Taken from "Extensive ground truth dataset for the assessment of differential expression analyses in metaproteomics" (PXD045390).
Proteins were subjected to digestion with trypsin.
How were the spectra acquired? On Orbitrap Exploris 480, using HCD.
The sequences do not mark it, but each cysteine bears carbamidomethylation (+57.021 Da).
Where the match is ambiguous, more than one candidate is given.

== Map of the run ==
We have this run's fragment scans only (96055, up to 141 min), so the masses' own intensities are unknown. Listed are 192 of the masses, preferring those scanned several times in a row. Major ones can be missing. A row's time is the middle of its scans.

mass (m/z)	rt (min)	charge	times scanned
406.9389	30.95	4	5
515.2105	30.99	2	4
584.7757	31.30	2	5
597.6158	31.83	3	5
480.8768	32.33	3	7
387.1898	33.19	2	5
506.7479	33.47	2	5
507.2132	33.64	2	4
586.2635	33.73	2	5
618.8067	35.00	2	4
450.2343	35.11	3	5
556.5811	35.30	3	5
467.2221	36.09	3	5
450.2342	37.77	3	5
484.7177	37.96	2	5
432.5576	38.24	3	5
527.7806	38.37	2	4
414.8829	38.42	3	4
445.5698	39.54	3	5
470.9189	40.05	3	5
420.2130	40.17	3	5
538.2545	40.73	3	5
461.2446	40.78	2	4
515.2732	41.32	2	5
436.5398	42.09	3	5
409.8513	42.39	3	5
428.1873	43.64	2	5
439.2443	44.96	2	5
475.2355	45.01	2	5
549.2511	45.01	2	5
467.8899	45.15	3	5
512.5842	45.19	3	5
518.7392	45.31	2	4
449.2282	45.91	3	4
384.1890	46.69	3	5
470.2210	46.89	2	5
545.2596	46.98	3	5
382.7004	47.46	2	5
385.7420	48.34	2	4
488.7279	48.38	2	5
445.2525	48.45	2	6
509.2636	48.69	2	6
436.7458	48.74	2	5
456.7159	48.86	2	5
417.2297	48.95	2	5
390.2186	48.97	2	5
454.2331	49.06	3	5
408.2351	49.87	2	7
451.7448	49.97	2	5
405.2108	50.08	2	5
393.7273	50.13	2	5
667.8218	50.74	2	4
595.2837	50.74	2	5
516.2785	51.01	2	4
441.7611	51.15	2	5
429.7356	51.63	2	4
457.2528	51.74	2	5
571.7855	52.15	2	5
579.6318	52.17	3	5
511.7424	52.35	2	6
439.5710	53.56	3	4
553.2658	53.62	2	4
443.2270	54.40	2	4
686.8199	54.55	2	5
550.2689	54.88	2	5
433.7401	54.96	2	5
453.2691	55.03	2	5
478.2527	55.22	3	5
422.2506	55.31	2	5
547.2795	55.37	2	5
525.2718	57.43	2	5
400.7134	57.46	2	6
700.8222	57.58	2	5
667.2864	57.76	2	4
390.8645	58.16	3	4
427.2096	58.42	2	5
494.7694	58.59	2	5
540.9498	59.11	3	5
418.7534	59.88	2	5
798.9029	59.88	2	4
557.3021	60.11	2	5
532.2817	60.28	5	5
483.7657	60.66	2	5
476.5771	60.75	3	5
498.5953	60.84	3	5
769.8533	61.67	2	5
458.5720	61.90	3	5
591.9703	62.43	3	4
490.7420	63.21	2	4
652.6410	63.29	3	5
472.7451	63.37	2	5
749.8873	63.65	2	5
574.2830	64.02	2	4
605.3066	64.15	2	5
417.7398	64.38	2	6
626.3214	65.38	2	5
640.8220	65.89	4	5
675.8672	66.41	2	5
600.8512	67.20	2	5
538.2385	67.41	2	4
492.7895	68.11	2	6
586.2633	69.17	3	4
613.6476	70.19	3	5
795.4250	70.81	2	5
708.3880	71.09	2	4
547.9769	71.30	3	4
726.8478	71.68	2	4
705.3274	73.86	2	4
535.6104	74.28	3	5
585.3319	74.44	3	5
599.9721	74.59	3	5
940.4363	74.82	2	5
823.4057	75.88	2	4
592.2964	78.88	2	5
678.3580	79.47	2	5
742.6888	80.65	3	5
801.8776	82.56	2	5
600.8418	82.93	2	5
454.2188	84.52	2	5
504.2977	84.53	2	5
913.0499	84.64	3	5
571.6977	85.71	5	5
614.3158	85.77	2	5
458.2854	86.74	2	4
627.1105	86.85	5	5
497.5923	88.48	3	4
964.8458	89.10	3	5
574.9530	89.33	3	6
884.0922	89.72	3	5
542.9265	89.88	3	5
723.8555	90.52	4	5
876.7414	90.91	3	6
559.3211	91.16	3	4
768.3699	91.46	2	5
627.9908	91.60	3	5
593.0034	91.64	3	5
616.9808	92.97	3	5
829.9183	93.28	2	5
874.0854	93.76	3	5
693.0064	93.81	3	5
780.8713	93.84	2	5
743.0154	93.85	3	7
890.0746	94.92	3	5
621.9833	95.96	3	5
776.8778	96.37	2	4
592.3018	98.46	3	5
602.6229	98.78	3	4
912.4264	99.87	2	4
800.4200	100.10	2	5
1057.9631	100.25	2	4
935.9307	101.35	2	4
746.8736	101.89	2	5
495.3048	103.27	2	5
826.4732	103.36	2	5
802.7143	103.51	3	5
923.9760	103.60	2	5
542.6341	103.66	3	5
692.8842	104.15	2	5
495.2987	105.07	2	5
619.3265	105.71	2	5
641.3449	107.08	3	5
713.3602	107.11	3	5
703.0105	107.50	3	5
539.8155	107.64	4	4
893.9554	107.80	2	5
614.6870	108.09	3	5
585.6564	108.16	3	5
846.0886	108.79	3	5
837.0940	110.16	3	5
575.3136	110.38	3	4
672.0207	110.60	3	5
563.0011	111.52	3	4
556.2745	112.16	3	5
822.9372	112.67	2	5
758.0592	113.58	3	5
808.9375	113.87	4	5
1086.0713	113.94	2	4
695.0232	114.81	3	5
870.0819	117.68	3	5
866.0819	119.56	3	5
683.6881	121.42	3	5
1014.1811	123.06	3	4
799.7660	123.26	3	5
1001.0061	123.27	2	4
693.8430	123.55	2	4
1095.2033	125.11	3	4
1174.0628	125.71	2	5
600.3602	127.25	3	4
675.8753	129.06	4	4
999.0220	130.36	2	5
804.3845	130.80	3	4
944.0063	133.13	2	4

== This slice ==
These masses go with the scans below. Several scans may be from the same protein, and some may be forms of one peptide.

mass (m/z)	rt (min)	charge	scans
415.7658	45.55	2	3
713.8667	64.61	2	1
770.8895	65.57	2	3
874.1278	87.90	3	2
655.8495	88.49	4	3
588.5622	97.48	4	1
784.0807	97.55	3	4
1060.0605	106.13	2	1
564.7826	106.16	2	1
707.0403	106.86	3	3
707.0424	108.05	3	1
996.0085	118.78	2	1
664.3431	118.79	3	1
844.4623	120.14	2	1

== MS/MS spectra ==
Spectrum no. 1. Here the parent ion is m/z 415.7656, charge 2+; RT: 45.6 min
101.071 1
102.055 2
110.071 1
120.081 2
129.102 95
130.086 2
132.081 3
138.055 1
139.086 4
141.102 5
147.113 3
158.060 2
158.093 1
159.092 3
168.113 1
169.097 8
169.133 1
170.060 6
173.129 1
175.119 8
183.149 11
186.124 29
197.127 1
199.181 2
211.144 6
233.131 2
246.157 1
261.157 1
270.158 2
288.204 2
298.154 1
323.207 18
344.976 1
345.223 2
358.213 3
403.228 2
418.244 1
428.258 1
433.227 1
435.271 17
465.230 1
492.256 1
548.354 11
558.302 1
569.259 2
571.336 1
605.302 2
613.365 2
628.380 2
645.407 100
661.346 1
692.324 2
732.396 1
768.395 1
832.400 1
Putative IDs:
#1 GKPIFIR, very high
Peak labels: F immonium = 120.08; y1-NH3 = 158.09; b2-H2O = 168.11; b2-NH3 = 169.10; y1 = 175.12; internal PI-CO = 183.15; b2 = 186.12; internal PI = 211.14; internal IF = 261.16; y2 = 288.20; y5++ = 323.21; internal PIF = 358.21; y3-NH3 = 418.24; y3 = 435.27; y4 = 548.35; y5-NH3 = 628.38; y5 = 645.41

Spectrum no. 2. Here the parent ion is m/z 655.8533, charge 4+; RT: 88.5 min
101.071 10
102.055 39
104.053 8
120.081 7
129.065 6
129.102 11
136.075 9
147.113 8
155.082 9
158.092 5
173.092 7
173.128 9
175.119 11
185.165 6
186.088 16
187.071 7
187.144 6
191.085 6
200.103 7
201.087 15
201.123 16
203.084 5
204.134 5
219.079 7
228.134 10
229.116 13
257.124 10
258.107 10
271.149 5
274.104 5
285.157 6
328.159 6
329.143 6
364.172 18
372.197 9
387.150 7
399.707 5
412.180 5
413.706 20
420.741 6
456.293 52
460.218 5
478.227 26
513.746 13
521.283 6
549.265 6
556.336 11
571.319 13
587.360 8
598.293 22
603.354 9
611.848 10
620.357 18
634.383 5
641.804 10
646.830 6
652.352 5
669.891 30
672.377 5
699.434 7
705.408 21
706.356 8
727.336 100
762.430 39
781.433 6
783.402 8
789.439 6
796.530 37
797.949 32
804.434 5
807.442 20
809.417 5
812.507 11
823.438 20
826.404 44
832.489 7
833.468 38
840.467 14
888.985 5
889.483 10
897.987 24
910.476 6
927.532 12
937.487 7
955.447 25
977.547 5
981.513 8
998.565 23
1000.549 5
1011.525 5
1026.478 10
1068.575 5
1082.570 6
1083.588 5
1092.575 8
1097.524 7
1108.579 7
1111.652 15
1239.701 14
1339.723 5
Putative IDs:
#1 NRTPEEVEAANAVQLADLKDPIAR, high
Peak labels: Q immonium = 101.07; E immonium = 102.06; y1-NH3 = 158.09; internal EA-CO = 173.09; y1 = 175.12; internal AN = 186.09; internal AD = 187.07; internal EA = 201.09; internal EV-CO = 201.12; internal VQ = 228.13; internal EV = 229.12; internal AAN = 257.12; b2 = 271.15; internal NAV = 285.16; internal AANA = 328.16; b6++ = 364.17; b3 = 372.20; b7++ = 413.71; y4 = 456.29; b8++ = 478.23; b9++ = 513.75; b10++ = 549.27; y5 = 571.32; b5 = 598.29; y11-NH3++ = 611.85; y11++ = 620.36; b12++ = 641.80; y12++ = 669.89; y13++ = 705.41; b6 = 727.34; y14++ = 762.43; y15-NH3++ = 789.44; y15++ = 797.95; b7 = 826.40; y16++ = 833.47; y17-H2O++ = 888.99; y17-NH3++ = 889.48; y17++ = 897.99; y8 = 927.53; b8 = 955.45; y9 = 998.57; b9 = 1026.48; b10 = 1097.52; y10 = 1111.65; y11 = 1239.70
Probable co-eluting peptide: M[Oxidation]ADGIGYPVMLK [z=2] - y1 = 147.11; b2 = 219.08; y5 = 587.36; y7 = 807.44; y9 = 977.55; y10 = 1092.58

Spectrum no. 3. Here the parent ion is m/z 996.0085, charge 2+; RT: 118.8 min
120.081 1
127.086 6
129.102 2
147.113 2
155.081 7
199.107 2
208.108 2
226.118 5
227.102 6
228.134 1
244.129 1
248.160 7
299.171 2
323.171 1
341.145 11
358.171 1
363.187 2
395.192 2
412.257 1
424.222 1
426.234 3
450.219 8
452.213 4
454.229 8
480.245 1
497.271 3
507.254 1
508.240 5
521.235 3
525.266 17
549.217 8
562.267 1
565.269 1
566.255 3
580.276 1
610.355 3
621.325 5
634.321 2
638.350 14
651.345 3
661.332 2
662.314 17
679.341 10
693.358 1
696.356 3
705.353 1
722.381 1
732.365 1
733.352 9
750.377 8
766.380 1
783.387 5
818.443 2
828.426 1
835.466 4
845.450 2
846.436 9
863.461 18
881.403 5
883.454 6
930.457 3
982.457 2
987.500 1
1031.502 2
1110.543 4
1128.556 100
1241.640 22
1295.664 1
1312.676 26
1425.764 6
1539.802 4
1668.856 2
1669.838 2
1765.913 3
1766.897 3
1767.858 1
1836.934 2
Putative IDs:
#1 GPAPENLAIPTFSFVSDTK, very high
Peak labels: F immonium = 120.08; a2 = 127.09; y1-H2O = 129.10; y1 = 147.11; b2 = 155.08; internal PT = 199.11; b3-H2O = 208.11; b3 = 226.12; internal PE = 227.10; internal NL = 228.13; y2 = 248.16; internal NLA = 299.17; b4 = 323.17; internal PEN = 341.15; y3 = 363.19; internal PAPE = 395.19; internal NLAI = 412.26; a5 = 424.22; y4 = 450.22; b5 = 452.21; internal PENL = 454.23; y9-H2O++ = 507.25; internal PENLA = 525.27; b6 = 566.26; internal PTFSF = 580.28; y11++ = 621.33; internal PENLAI = 638.35; a7 = 651.35; b7-H2O = 661.33; b7-NH3 = 662.31; b7 = 679.34; y6 = 696.36; a8 = 722.38; b8-H2O = 732.37; b8-NH3 = 733.35; b8 = 750.38; y7 = 783.39; a9 = 835.47; b9-H2O = 845.45; b9-NH3 = 846.44; b9 = 863.46; y16++ = 883.45; y8 = 930.46; parent-NH3++ = 987.50; y9 = 1031.50; y10-H2O = 1110.54; y10 = 1128.56; y11 = 1241.64; b13 = 1295.66; y12 = 1312.68; y13 = 1425.76; y14 = 1539.80; y15 = 1668.86; y16 = 1765.91; y17 = 1836.93

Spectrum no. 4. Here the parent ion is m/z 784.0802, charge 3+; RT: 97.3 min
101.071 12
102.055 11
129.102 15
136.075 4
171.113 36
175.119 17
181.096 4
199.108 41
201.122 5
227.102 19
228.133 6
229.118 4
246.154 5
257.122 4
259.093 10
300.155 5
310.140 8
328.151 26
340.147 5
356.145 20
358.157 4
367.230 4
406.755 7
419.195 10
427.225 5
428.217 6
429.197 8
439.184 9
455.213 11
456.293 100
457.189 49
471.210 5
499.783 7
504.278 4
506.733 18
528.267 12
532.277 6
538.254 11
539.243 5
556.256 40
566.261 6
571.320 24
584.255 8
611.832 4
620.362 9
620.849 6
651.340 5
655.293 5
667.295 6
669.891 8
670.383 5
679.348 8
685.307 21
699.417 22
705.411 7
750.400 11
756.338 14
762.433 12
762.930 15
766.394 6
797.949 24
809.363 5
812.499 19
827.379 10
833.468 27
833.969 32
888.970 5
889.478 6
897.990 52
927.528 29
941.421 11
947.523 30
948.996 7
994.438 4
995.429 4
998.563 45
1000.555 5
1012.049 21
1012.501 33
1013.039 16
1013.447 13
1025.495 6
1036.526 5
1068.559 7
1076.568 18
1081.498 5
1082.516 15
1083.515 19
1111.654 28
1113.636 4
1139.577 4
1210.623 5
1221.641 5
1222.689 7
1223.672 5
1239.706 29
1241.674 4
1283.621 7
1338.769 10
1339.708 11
Compared with scan 2, this peptide measures about 270.17 Da lighter. Recurring here: that scan's y11, y11++, y12++, y13++, y14++, y15++, y16++ and y17++.
Putative IDs:
#1 TPEEVEAANAVQLADLKDPIAR, very high
Peak labels: Q immonium = 101.07; E immonium = 102.06; a2 = 171.11; y1 = 175.12; b2-H2O = 181.10; b2 = 199.11; internal EV-CO = 201.12; internal PE = 227.10; internal VQ = 228.13; internal EV = 229.12; y2 = 246.15; internal EE = 259.09; a3 = 300.16; b3-H2O = 310.14; b3 = 328.15; internal PEE = 356.15; y7++ = 406.76; internal QLAD = 428.22; a4 = 429.20; b4-H2O = 439.18; internal PEEV = 455.21; y4 = 456.29; b4 = 457.19; y9++ = 499.78; a5 = 528.27; b5-H2O = 538.25; b5 = 556.26; y5 = 571.32; internal PEEVE = 584.26; y11++ = 620.36; internal PEEVEA = 655.29; b6-H2O = 667.30; y12++ = 669.89; b6 = 685.31; y6 = 699.42; y13++ = 705.41; y21+++ = 750.40; b7 = 756.34; y14++ = 762.43; y14++ isotope = 762.93; y15++ = 797.95; b8-H2O = 809.36; y7 = 812.50; b8 = 827.38; y16++ = 833.47; y16++ isotope = 833.97; y17-NH3++ = 889.48; y17++ = 897.99; y8 = 927.53; b9 = 941.42; y18++ = 947.52; b10-H2O = 994.44; b10-NH3 = 995.43; y9 = 998.56; y19++ = 1012.05; y20++ = 1076.57; y10 = 1111.65; y11-NH3 = 1222.69; y11 = 1239.71; y12 = 1338.77

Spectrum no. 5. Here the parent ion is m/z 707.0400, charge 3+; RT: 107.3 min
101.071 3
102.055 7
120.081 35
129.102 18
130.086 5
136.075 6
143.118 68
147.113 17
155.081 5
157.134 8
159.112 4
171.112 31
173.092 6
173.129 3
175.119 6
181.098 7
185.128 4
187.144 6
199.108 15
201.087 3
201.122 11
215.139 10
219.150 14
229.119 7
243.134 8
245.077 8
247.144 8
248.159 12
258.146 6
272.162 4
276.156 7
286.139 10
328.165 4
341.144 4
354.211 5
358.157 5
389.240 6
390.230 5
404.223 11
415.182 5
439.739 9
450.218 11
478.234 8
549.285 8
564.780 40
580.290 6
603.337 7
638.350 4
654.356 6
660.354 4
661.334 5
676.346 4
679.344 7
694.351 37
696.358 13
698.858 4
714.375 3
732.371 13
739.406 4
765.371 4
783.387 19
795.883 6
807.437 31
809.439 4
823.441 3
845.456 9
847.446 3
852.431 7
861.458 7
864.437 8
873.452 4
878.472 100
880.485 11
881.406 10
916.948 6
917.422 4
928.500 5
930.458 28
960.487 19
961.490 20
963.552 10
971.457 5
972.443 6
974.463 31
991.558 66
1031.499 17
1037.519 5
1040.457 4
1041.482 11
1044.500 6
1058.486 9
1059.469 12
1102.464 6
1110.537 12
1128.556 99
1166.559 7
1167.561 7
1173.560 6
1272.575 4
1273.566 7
Relative to scan 3, this peptide measures about 128.10 Da heavier. Recurring here: that scan's y1, y2, y4, y6, y7, y8, y9 and y10. Moved by the same mass: scan 3's b3 to 354.21 (b4 here), b6 to 694.35 (b7 here), b7 to 807.44 (b8 here), b8 to 878.47 (b9 here), b9 to 991.56 (b10 here).
Putative IDs:
#1 KGPAPENLAIPTFSFVSDTK, very high
Peak labels: E immonium = 102.06; F immonium = 120.08; y1-H2O = 129.10; y1-NH3 = 130.09; y1 = 147.11; internal GP = 155.08; internal LA-CO = 157.13; y3-H2O++ = 173.09; internal PT-H2O = 181.10; internal LA = 185.13; internal PT = 199.11; internal FV-CO = 219.15; internal FV = 247.14; y2 = 248.16; internal PEN = 341.14; b4 = 354.21; b8++ = 404.22; b9++ = 439.74; y4 = 450.22; y5 = 549.29; y10++ = 564.78; internal PENLAI = 638.35; b13-NH3++ = 660.35; b7-H2O = 676.35; internal PTFSFV = 679.34; b7 = 694.35; y6 = 696.36; y7-H2O = 765.37; y7 = 783.39; b8 = 807.44; b9-NH3 = 861.46; b9 = 878.47; y8 = 930.46; b10 = 991.56; y9 = 1031.50; y10-H2O = 1110.54; y10 = 1128.56
Probable co-eluting peptide: GLDELDRGDSVDLEDVLEK [z=3] - b2 = 171.11; y2 = 276.16; b3 = 286.14; y3 = 389.24; b4 = 415.18; y5 = 603.34; y6 = 732.37; y7 = 845.46; y8 = 960.49; b12 = 1272.58

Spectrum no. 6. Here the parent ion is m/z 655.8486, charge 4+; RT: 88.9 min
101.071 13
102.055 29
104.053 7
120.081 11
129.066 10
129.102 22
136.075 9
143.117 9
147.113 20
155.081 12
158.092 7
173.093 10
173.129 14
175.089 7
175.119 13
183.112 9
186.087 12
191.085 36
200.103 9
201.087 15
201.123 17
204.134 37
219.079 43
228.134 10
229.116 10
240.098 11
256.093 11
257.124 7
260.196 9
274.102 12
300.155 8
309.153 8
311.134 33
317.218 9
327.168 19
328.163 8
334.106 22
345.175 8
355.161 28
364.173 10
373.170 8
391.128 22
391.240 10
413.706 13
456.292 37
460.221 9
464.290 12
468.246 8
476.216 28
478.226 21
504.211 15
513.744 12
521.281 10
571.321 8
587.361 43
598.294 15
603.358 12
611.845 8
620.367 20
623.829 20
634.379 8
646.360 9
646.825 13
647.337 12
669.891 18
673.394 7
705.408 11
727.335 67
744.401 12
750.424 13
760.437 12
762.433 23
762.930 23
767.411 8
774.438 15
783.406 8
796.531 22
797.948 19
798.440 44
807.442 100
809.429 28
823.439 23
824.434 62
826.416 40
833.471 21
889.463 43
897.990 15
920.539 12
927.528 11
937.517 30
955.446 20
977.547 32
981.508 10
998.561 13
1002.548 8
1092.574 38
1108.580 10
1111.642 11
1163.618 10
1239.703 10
Same precursor as scan 2 and at about the same time. Recurring here: scan 2's y10, y11, y12++, y13++, y14++, y15++, y16++ and y17++.
Putative IDs:
#1 NRTPEEVEAANAVQLADLKDPIAR, very high
Peak labels: Q immonium = 101.07; E immonium = 102.06; y1-NH3 = 158.09; y1 = 175.12; internal AAN = 257.12; internal VEA = 300.16; internal AANA = 328.16; b6-H2O++ = 355.16; b6++ = 364.17; b7++ = 413.71; y4 = 456.29; b8++ = 478.23; b9++ = 513.74; y5 = 571.32; b5 = 598.29; y11-NH3++ = 611.85; y12++ = 669.89; y13++ = 705.41; b6 = 727.34; y14++ = 762.43; y14++ isotope = 762.93; y15++ = 797.95; b7 = 826.42; y16++ = 833.47; y17-NH3++ = 889.46; y17++ = 897.99; y8 = 927.53; b8 = 955.45; y9 = 998.56; y10 = 1111.64; y11 = 1239.70
Probable co-eluting peptide: M[Oxidation]ADGIGYPVMLK [z=2] - y1 = 147.11; b2 = 219.08; y2 = 260.20; b3 = 334.11; b4 = 391.13; y3 = 391.24; b5 = 504.21; y5 = 587.36; y6 = 750.42; y7 = 807.44; y9 = 977.55; y10 = 1092.57; y11 = 1163.62

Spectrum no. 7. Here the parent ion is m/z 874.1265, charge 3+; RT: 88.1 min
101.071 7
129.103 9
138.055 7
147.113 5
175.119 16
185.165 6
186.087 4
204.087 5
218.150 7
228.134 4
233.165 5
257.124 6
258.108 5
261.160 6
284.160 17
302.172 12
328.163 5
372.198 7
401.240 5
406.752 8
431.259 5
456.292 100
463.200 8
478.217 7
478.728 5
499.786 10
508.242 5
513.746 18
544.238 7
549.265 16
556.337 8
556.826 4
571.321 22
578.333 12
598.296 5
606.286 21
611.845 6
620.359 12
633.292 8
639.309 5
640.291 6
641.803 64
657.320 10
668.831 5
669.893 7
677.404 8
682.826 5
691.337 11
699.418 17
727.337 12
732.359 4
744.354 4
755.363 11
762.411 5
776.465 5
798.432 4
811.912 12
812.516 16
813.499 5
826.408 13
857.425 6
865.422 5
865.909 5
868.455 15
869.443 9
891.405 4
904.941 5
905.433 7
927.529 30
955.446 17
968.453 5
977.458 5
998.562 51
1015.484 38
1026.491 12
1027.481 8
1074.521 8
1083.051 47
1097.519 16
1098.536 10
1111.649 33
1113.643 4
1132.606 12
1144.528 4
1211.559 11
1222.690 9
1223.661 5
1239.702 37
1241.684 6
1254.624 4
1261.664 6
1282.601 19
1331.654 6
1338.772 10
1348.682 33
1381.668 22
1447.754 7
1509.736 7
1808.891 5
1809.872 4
The same neutral mass as scan 6, at another charge. Shared peaks include that scan's y1, y4, y5, y8, y9, y10, y11 and y12++.
Putative IDs:
#1 NRTPEEVEAANAVQLADLKDPIAR, very high
Peak labels: Q immonium = 101.07; y1 = 175.12; internal AN = 186.09; internal VQ = 228.13; internal AAN = 257.12; internal AANA = 328.16; b3 = 372.20; y7++ = 406.75; y4 = 456.29; y9++ = 499.79; b9++ = 513.75; b10++ = 549.27; y5 = 571.32; b5 = 598.30; b11++ = 606.29; y11-NH3++ = 611.85; y11++ = 620.36; b12-NH3++ = 633.29; b12++ = 641.80; y12++ = 669.89; b13-NH3++ = 682.83; b13++ = 691.34; y6 = 699.42; b6 = 727.34; b14++ = 755.36; b15++ = 811.91; b7 = 826.41; parent-NH3+++ = 868.46; b17++ = 904.94; y8 = 927.53; b8 = 955.45; y9 = 998.56; b9 = 1026.49; b20-NH3++ = 1074.52; b20++ = 1083.05; b10 = 1097.52; y10 = 1111.65; b11 = 1211.56; y11-NH3 = 1222.69; y11 = 1239.70; b12 = 1282.60; y12 = 1338.77; b13 = 1381.67; b14 = 1509.74; b17 = 1808.89

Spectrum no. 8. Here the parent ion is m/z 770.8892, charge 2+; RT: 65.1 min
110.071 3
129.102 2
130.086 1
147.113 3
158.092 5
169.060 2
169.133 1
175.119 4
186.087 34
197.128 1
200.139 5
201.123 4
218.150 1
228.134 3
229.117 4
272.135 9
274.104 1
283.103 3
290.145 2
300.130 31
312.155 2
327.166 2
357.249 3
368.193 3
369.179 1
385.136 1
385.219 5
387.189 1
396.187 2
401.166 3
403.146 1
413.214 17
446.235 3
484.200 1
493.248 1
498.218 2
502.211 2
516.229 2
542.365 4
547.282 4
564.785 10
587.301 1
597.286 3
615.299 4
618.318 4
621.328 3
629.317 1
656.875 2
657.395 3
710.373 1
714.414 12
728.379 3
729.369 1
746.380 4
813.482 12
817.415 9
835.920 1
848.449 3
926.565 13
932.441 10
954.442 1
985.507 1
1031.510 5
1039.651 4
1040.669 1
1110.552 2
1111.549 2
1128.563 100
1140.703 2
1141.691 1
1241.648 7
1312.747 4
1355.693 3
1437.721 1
Putative IDs:
#1 NANLPVDAQATGVDR, very high
Peak labels: a2 = 158.09; b2-NH3 = 169.06; internal PV-CO = 169.13; y1 = 175.12; b2 = 186.09; internal PV = 197.13; internal NL-CO = 200.14; internal NL = 228.13; a3 = 272.14; b3-NH3 = 283.10; y2 = 290.15; b3 = 300.13; internal PVD = 312.16; a4 = 385.22; b4-NH3 = 396.19; b4 = 413.21; y4 = 446.24; y5 = 547.28; y11++ = 564.79; y6 = 618.32; y12++ = 621.33; y7 = 746.38; y8 = 817.42; y9 = 932.44; y10 = 1031.51; y11-H2O = 1110.55; y11-H2O isotope = 1111.55; y11 = 1128.56; y12 = 1241.65; y13 = 1355.69

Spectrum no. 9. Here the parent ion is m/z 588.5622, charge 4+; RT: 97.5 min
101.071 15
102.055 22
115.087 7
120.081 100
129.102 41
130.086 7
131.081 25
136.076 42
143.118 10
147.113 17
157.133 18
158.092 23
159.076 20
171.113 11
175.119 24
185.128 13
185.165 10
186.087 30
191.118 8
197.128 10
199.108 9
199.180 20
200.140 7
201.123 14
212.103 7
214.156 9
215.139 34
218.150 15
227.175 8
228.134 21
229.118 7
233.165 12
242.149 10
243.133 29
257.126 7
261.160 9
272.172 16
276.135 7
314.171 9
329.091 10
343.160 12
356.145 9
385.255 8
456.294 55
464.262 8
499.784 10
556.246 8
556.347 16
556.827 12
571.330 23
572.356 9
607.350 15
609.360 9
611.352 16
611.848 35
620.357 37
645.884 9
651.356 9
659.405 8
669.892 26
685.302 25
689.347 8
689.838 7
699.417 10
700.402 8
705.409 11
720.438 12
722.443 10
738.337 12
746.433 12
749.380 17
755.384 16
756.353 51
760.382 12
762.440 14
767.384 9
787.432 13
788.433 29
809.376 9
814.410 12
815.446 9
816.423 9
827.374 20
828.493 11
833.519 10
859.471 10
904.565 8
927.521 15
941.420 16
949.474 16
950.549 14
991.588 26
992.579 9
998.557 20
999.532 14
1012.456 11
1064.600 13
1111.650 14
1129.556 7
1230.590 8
Putative IDs:
#1 TPEEVEAANAVQLADLKDPIAR at M+1, very high
Peak labels: Q immonium = 101.07; E immonium = 102.06; y1-NH3 = 158.09; a2 = 171.11; y1 = 175.12; b2 = 199.11; internal AAN = 257.13; internal PEE = 356.15; y4 = 456.29; y8++ = 464.26; y9++ = 499.78; y5 = 571.33; y11-H2O++ = 611.35; y11-NH3++ = 611.85; y11++ = 620.36; y12++ = 669.89; b6 = 685.30; y6 = 699.42; y13++ = 705.41; b7-H2O = 738.34; b7 = 756.35; y14++ = 762.44; b8-H2O = 809.38; b8 = 827.37; y8 = 927.52; b9 = 941.42; y9 = 998.56; b10 = 1012.46; y10 = 1111.65

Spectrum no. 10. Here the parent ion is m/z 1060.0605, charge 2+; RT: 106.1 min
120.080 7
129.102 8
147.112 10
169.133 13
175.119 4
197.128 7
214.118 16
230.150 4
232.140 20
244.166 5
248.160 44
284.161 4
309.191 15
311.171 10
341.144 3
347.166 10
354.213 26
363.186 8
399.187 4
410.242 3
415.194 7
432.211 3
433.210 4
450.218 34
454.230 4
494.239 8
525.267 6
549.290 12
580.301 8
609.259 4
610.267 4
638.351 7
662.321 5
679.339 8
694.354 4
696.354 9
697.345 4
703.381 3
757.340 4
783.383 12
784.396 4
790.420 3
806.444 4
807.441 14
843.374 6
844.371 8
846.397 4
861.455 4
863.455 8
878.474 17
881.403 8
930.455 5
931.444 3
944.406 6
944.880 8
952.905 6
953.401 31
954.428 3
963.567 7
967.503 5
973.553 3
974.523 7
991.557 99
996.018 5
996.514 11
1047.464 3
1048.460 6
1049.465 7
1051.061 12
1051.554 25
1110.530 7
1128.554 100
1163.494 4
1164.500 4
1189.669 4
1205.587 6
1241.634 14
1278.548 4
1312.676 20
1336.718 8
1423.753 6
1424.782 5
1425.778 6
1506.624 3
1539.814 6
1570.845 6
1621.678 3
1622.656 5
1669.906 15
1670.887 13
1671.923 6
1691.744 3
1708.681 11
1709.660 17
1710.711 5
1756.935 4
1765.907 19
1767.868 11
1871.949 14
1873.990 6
The same neutral mass as scan 5, in a different charge state. Shared peaks include scan 5's y1, y2, y4, y5, y6, y7, y8 and y10.
Putative IDs:
#1 KGPAPENLAIPTFSFVSDTK, very high
Peak labels: F immonium = 120.08; y1-H2O = 129.10; y1 = 147.11; y2-H2O = 230.15; y2 = 248.16; internal PEN = 341.14; b4 = 354.21; y3 = 363.19; y4-H2O = 432.21; internal PTFS = 433.21; y4 = 450.22; internal PENL = 454.23; internal PENLA = 525.27; y5 = 549.29; b6 = 580.30; internal PENLAI = 638.35; y6-NH3 = 679.34; b7 = 694.35; y6 = 696.35; b14-H2O++ = 703.38; y7 = 783.38; b8-NH3 = 790.42; b8 = 807.44; b9-NH3 = 861.46; b9 = 878.47; y8 = 930.46; a10 = 963.57; y18++ = 967.50; b10-H2O = 973.55; b10-NH3 = 974.52; b10 = 991.56; y19++ = 996.02; y19++ isotope = 996.51; parent-H2O++ = 1051.06; parent-NH3++ = 1051.55; y10-H2O = 1110.53; y10 = 1128.55; b12 = 1189.67; y11 = 1241.63; y12 = 1312.68; b13 = 1336.72; b14 = 1423.75; y13 = 1425.78; y14 = 1539.81; b15 = 1570.85; b16 = 1669.91; b17 = 1756.94; y16 = 1765.91; b18 = 1871.95

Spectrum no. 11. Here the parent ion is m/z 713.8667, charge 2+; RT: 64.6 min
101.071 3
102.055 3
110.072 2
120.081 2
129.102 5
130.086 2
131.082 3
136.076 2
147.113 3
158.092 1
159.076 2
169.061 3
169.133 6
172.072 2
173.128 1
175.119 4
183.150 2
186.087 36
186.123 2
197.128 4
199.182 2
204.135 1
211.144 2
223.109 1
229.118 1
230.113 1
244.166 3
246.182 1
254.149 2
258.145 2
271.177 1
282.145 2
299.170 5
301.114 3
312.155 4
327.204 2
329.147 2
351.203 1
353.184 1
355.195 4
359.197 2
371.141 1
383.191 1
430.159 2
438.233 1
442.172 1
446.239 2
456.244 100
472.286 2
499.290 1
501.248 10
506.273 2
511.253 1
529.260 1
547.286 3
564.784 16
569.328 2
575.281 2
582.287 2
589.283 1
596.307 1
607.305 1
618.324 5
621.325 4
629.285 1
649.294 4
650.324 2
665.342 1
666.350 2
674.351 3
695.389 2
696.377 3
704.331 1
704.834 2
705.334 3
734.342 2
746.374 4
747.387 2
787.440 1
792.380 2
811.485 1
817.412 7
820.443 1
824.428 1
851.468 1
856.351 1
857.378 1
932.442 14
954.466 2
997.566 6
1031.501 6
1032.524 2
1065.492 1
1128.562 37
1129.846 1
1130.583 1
Relative to scan 8, the neutral mass is about 114.04 Da lighter. Recurring here: scan 8's y6, y7, y8, y9, y10, y11, y11++ and y12++. Shifted by that mass: scan 8's b3 to 186.09 (b2 here), b4 to 299.17 (b3 here).
Putative IDs:
#1 ANLPVDAQATGVDR, very high
Peak labels: Q immonium = 101.07; a2 = 158.09; b2-NH3 = 169.06; y1 = 175.12; b2 = 186.09; internal ATG = 230.11; internal TGV = 258.15; a3 = 271.18; b3-NH3 = 282.15; b3 = 299.17; internal PVD = 312.16; internal PVDA = 383.19; y4 = 446.24; internal PVDAQ = 511.25; y5 = 547.29; y11++ = 564.78; internal PVDAQA = 582.29; y6 = 618.32; y12++ = 621.33; y7 = 746.37; b8-NH3 = 792.38; y8 = 817.41; y9 = 932.44; y10 = 1031.50; y11 = 1128.56

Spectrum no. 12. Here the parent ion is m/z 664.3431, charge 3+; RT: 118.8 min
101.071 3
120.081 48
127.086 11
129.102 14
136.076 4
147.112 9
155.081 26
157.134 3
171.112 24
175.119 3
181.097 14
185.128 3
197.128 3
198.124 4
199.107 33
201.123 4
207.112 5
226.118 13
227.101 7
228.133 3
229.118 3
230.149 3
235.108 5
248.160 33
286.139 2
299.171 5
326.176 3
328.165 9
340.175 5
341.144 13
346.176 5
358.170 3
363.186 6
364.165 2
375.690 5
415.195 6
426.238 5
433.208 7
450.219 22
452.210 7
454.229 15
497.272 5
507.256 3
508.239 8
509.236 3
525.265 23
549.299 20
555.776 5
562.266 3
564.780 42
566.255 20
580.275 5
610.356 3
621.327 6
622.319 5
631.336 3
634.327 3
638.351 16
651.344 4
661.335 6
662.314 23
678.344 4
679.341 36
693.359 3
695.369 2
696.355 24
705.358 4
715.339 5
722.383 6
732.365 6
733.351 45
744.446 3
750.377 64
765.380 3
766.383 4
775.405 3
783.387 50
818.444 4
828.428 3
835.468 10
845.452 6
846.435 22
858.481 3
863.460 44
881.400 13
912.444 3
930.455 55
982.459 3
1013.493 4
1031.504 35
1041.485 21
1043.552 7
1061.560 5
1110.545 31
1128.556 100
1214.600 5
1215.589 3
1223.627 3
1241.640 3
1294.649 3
Same neutral mass as scan 3, in a different charge state and at about the same time. The peaks in common include scan 3's y4, y6, y7, y8, y9, y10, y11 and y11++.
Putative IDs:
#1 GPAPENLAIPTFSFVSDTK, very high
Peak labels: F immonium = 120.08; a2 = 127.09; y1-H2O = 129.10; y1 = 147.11; b2 = 155.08; internal LA-CO = 157.13; internal PT-CO = 171.11; internal PT-H2O = 181.10; internal LA = 185.13; a3 = 198.12; internal PT = 199.11; internal FS-CO = 207.11; b3 = 226.12; internal PE = 227.10; internal NL = 228.13; y2-H2O = 230.15; internal FS = 235.11; y2 = 248.16; internal NLA = 299.17; internal PTF-H2O = 328.17; internal PEN = 341.14; internal PTF = 346.18; y3 = 363.19; internal PTFS = 433.21; y4 = 450.22; b5 = 452.21; internal PENL = 454.23; internal PAPEN = 509.24; internal PENLA = 525.27; y10-H2O++ = 555.78; y10++ = 564.78; b6 = 566.26; internal PTFSF = 580.28; y11++ = 621.33; internal PAPENL = 622.32; internal PENLAI = 638.35; a7 = 651.34; b7-H2O = 661.34; b7-NH3 = 662.31; y6-H2O = 678.34; b7 = 679.34; y6 = 696.36; a8 = 722.38; b8-H2O = 732.37; b8-NH3 = 733.35; b8 = 750.38; y7-H2O = 765.38; y7 = 783.39; a9 = 835.47; b9-H2O = 845.45; b9-NH3 = 846.44; b9 = 863.46; y8-H2O = 912.44; y8 = 930.46; y9-H2O = 1013.49; y9 = 1031.50; b11-H2O = 1043.55; b11 = 1061.56; y10-H2O = 1110.55; y10 = 1128.56; y11-H2O = 1223.63; y11 = 1241.64

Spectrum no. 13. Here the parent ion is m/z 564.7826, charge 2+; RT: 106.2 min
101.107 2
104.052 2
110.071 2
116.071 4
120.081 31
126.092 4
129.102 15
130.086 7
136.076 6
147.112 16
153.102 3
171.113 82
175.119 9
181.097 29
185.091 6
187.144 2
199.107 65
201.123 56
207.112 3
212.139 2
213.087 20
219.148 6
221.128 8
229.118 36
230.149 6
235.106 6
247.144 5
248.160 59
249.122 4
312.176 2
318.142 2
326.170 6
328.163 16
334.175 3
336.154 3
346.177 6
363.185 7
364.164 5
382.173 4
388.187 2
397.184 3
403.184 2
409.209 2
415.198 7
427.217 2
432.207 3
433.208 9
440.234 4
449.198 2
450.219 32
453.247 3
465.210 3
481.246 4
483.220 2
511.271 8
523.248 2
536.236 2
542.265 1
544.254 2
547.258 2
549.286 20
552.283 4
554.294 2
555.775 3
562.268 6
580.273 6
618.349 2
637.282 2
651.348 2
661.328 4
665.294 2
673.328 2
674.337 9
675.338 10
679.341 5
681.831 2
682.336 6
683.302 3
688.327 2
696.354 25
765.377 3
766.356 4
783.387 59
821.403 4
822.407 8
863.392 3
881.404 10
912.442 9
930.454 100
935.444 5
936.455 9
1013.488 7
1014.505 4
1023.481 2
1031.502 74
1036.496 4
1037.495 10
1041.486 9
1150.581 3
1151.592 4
Compared with scan 3, the neutral mass is about 862.45 Da lighter. Shared peaks include scan 3's y1, y2, y3, y4, y6, y7, y8 and y9. Shifted by that mass: that scan's b13 to 433.21 (b4 here).
Putative IDs:
#1 PTFSFVSDTK, very high
Peak labels: K immonium = 101.11; F immonium = 120.08; y1-H2O = 129.10; y1-NH3 = 130.09; y1 = 147.11; a2 = 171.11; b2-H2O = 181.10; b2 = 199.11; internal FS-CO = 207.11; internal FV-CO = 219.15; internal TF-CO = 221.13; y2-H2O = 230.15; internal FS = 235.11; internal FV = 247.14; y2 = 248.16; internal TF = 249.12; internal TFS-H2O = 318.14; b3-H2O = 328.16; internal SFV = 334.18; internal TFS = 336.15; b3 = 346.18; y3 = 363.19; internal FSF-H2O = 364.16; internal FSF = 382.17; internal VSDT = 403.18; b4-H2O = 415.20; y4-H2O = 432.21; b4 = 433.21; internal FVSD = 449.20; y4 = 450.22; internal FSFV = 481.25; internal TFSF = 483.22; y5 = 549.29; a5 = 552.28; parent-H2O++ = 555.78; b5-H2O = 562.27; b5 = 580.27; a6 = 651.35; b6-H2O = 661.33; b6 = 679.34; y6 = 696.35; y7-H2O = 765.38; y7-NH3 = 766.36; y7 = 783.39; b8-H2O = 863.39; b8 = 881.40; y8-H2O = 912.44; y8 = 930.45; y9-H2O = 1013.49; y9 = 1031.50

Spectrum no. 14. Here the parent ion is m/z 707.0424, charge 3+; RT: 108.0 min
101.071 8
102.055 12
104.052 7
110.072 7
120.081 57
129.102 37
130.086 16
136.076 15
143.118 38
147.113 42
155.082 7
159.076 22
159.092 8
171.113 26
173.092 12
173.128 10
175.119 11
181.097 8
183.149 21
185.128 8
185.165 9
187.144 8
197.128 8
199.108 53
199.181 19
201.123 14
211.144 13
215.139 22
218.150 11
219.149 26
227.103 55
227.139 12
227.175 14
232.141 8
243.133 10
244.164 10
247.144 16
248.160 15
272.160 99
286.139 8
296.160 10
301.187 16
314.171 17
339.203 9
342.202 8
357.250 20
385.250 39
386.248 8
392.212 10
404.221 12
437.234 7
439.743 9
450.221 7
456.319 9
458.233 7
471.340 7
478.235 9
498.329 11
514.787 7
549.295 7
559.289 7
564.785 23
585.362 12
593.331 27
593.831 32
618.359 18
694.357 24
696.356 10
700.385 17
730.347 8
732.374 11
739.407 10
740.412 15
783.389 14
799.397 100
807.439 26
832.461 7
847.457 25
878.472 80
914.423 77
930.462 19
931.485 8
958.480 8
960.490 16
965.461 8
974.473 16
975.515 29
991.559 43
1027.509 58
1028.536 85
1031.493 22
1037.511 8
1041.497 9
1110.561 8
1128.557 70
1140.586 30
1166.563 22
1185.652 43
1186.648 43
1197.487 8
The same neutral mass as scan 10, at another charge, but 2 min later. The peaks in common include scan 10's y1, y2, y4, y5, y6, y7, y8 and y10.
Putative IDs:
#1 KGPAPENLAIPTFSFVSDTK, very high
Peak labels: E immonium = 102.06; F immonium = 120.08; y1-H2O = 129.10; y1-NH3 = 130.09; y1 = 147.11; y3-H2O++ = 173.09; y2 = 248.16; b8++ = 404.22; b9++ = 439.74; y4 = 450.22; y5 = 549.30; y10++ = 564.79; b7 = 694.36; y6 = 696.36; y7 = 783.39; b8 = 807.44; b9 = 878.47; y8 = 930.46; y18-H2O++ = 958.48; b10 = 991.56; y9 = 1031.49; y10-H2O = 1110.56; y10 = 1128.56
Probable co-eluting peptide: TGLLLDPYFSGTK [z=2] - b2 = 159.08; b3 = 272.16; y4 = 392.21; b5 = 498.33; y7 = 799.40; y8 = 914.42; y9 = 1027.51

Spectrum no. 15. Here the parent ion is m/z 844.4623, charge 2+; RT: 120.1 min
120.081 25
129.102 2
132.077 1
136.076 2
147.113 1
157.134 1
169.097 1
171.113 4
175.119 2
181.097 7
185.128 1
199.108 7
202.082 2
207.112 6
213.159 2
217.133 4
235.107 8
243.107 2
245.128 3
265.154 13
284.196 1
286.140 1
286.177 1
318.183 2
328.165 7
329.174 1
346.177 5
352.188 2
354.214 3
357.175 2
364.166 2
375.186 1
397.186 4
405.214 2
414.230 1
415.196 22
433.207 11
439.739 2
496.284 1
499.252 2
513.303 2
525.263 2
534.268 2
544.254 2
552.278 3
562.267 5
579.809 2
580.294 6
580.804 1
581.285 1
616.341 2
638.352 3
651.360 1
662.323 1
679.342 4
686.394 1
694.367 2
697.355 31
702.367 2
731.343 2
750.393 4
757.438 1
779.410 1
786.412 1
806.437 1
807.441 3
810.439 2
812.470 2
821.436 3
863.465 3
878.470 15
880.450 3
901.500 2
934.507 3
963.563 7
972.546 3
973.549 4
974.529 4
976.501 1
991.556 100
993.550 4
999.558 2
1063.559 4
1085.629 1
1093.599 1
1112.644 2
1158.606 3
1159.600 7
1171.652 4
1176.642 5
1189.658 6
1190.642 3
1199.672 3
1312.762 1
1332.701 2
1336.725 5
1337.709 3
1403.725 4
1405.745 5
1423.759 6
Relative to scan 5, this peptide measures about 431.19 Da lighter. The peaks in common include scan 5's b4, b8, b9, b9++ and b10. Moved by the same mass: that scan's y10 to 697.36 (y6 here).
Putative IDs:
#1 KGPAPENLAIPTFSFV, very high
Peak labels: F immonium = 120.08; internal LA-CO = 157.13; b2-NH3 = 169.10; internal PT-CO = 171.11; internal PT-H2O = 181.10; internal LA = 185.13; internal PT = 199.11; internal FS-CO = 207.11; internal FS = 235.11; y2 = 265.15; internal PTF-H2O = 328.17; internal PTF = 346.18; y3 = 352.19; b4 = 354.21; internal ENL = 357.18; internal PTFS = 433.21; b9++ = 439.74; b10++ = 496.28; y4 = 499.25; internal PENLA = 525.26; internal PENLAI = 638.35; y6-H2O = 679.34; y6 = 697.36; b8 = 807.44; y7 = 810.44; y8-H2O = 863.47; b9 = 878.47; a10 = 963.56; b10-H2O = 973.55; b10-NH3 = 974.53; b10 = 991.56; b12-H2O = 1171.65; b12 = 1189.66; b13 = 1336.73; y13 = 1405.75; b14 = 1423.76

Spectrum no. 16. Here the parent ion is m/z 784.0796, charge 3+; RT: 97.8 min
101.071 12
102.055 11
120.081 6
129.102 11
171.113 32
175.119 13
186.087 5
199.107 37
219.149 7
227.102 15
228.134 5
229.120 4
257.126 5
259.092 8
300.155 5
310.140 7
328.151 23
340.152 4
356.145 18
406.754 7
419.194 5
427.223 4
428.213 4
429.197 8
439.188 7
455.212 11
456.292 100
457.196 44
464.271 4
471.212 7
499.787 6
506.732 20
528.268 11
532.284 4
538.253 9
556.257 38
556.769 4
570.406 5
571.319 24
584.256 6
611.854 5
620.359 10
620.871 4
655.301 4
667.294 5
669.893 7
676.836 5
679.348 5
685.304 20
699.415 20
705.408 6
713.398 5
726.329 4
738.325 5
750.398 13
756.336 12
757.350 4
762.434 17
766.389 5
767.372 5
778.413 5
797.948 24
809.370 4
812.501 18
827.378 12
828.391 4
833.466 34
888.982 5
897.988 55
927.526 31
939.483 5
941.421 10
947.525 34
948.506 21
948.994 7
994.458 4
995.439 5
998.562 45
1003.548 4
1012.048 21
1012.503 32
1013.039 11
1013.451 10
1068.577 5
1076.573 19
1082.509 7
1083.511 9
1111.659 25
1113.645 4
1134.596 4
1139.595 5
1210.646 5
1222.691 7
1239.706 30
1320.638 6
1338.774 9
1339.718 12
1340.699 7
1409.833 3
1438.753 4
The same precursor as scan 4 and at about the same time. Shared peaks include that scan's y14++, y15++, y16++, y17++, y18++, y19++, y20++ and y21+++.
Putative IDs:
#1 TPEEVEAANAVQLADLKDPIAR, very high
Peak labels: Q immonium = 101.07; E immonium = 102.06; a2 = 171.11; y1 = 175.12; internal AN = 186.09; b2 = 199.11; internal PE = 227.10; internal VQ = 228.13; internal EV = 229.12; internal AAN = 257.13; internal EE = 259.09; a3 = 300.16; b3-H2O = 310.14; b3 = 328.15; internal PEE = 356.15; y7++ = 406.75; internal QLAD = 428.21; a4 = 429.20; b4-H2O = 439.19; internal PEEV = 455.21; y4 = 456.29; b4 = 457.20; y8++ = 464.27; y9++ = 499.79; a5 = 528.27; b5-H2O = 538.25; b5 = 556.26; y5 = 571.32; internal PEEVE = 584.26; y11++ = 620.36; b6-H2O = 667.29; y12++ = 669.89; b6 = 685.30; y6 = 699.42; y13++ = 705.41; b7-H2O = 738.33; y21+++ = 750.40; b7 = 756.34; y14++ = 762.43; parent-NH3+++ = 778.41; y15++ = 797.95; b8-H2O = 809.37; y7 = 812.50; b8 = 827.38; y16++ = 833.47; y17-H2O++ = 888.98; y17++ = 897.99; y8 = 927.53; b9 = 941.42; y18++ = 947.53; b10-H2O = 994.46; b10-NH3 = 995.44; y9 = 998.56; y19++ = 1012.05; y20++ = 1076.57; y10 = 1111.66; y11-NH3 = 1222.69; y11 = 1239.71; y12 = 1338.77

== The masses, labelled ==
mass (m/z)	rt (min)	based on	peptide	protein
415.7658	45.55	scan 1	GKPIFIR	petA
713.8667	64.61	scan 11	ANLPVDAQATGVDR	petA
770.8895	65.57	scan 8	NANLPVDAQATGVDR	petA
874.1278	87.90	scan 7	NRTPEEVEAANAVQLADLKDPIAR	petA
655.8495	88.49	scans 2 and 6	NRTPEEVEAANAVQLADLKDPIAR	petA
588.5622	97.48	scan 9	TPEEVEAANAVQLADLKDPIAR at M+1	petA
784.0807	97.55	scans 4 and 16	TPEEVEAANAVQLADLKDPIAR	petA
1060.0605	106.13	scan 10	KGPAPENLAIPTFSFVSDTK	petA
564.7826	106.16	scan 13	PTFSFVSDTK	petA
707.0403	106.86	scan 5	KGPAPENLAIPTFSFVSDTK	petA
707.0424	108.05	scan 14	KGPAPENLAIPTFSFVSDTK	petA
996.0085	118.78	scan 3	GPAPENLAIPTFSFVSDTK	petA
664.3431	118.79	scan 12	GPAPENLAIPTFSFVSDTK	petA
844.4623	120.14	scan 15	KGPAPENLAIPTFSFV	petA

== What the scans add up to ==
- Scans 1, 2, 3, 4, 5, 6, 7, 8, 9, 10, 11, 12, 13, 14, 15 and 16: 9 peptides of Ubiquinol-cytochrome c reductase iron-sulfur subunit (petA, Q1MDK3, Rhizobium johnstonii). These scans cover residues 77-122 and 172-191 of its 195 residues.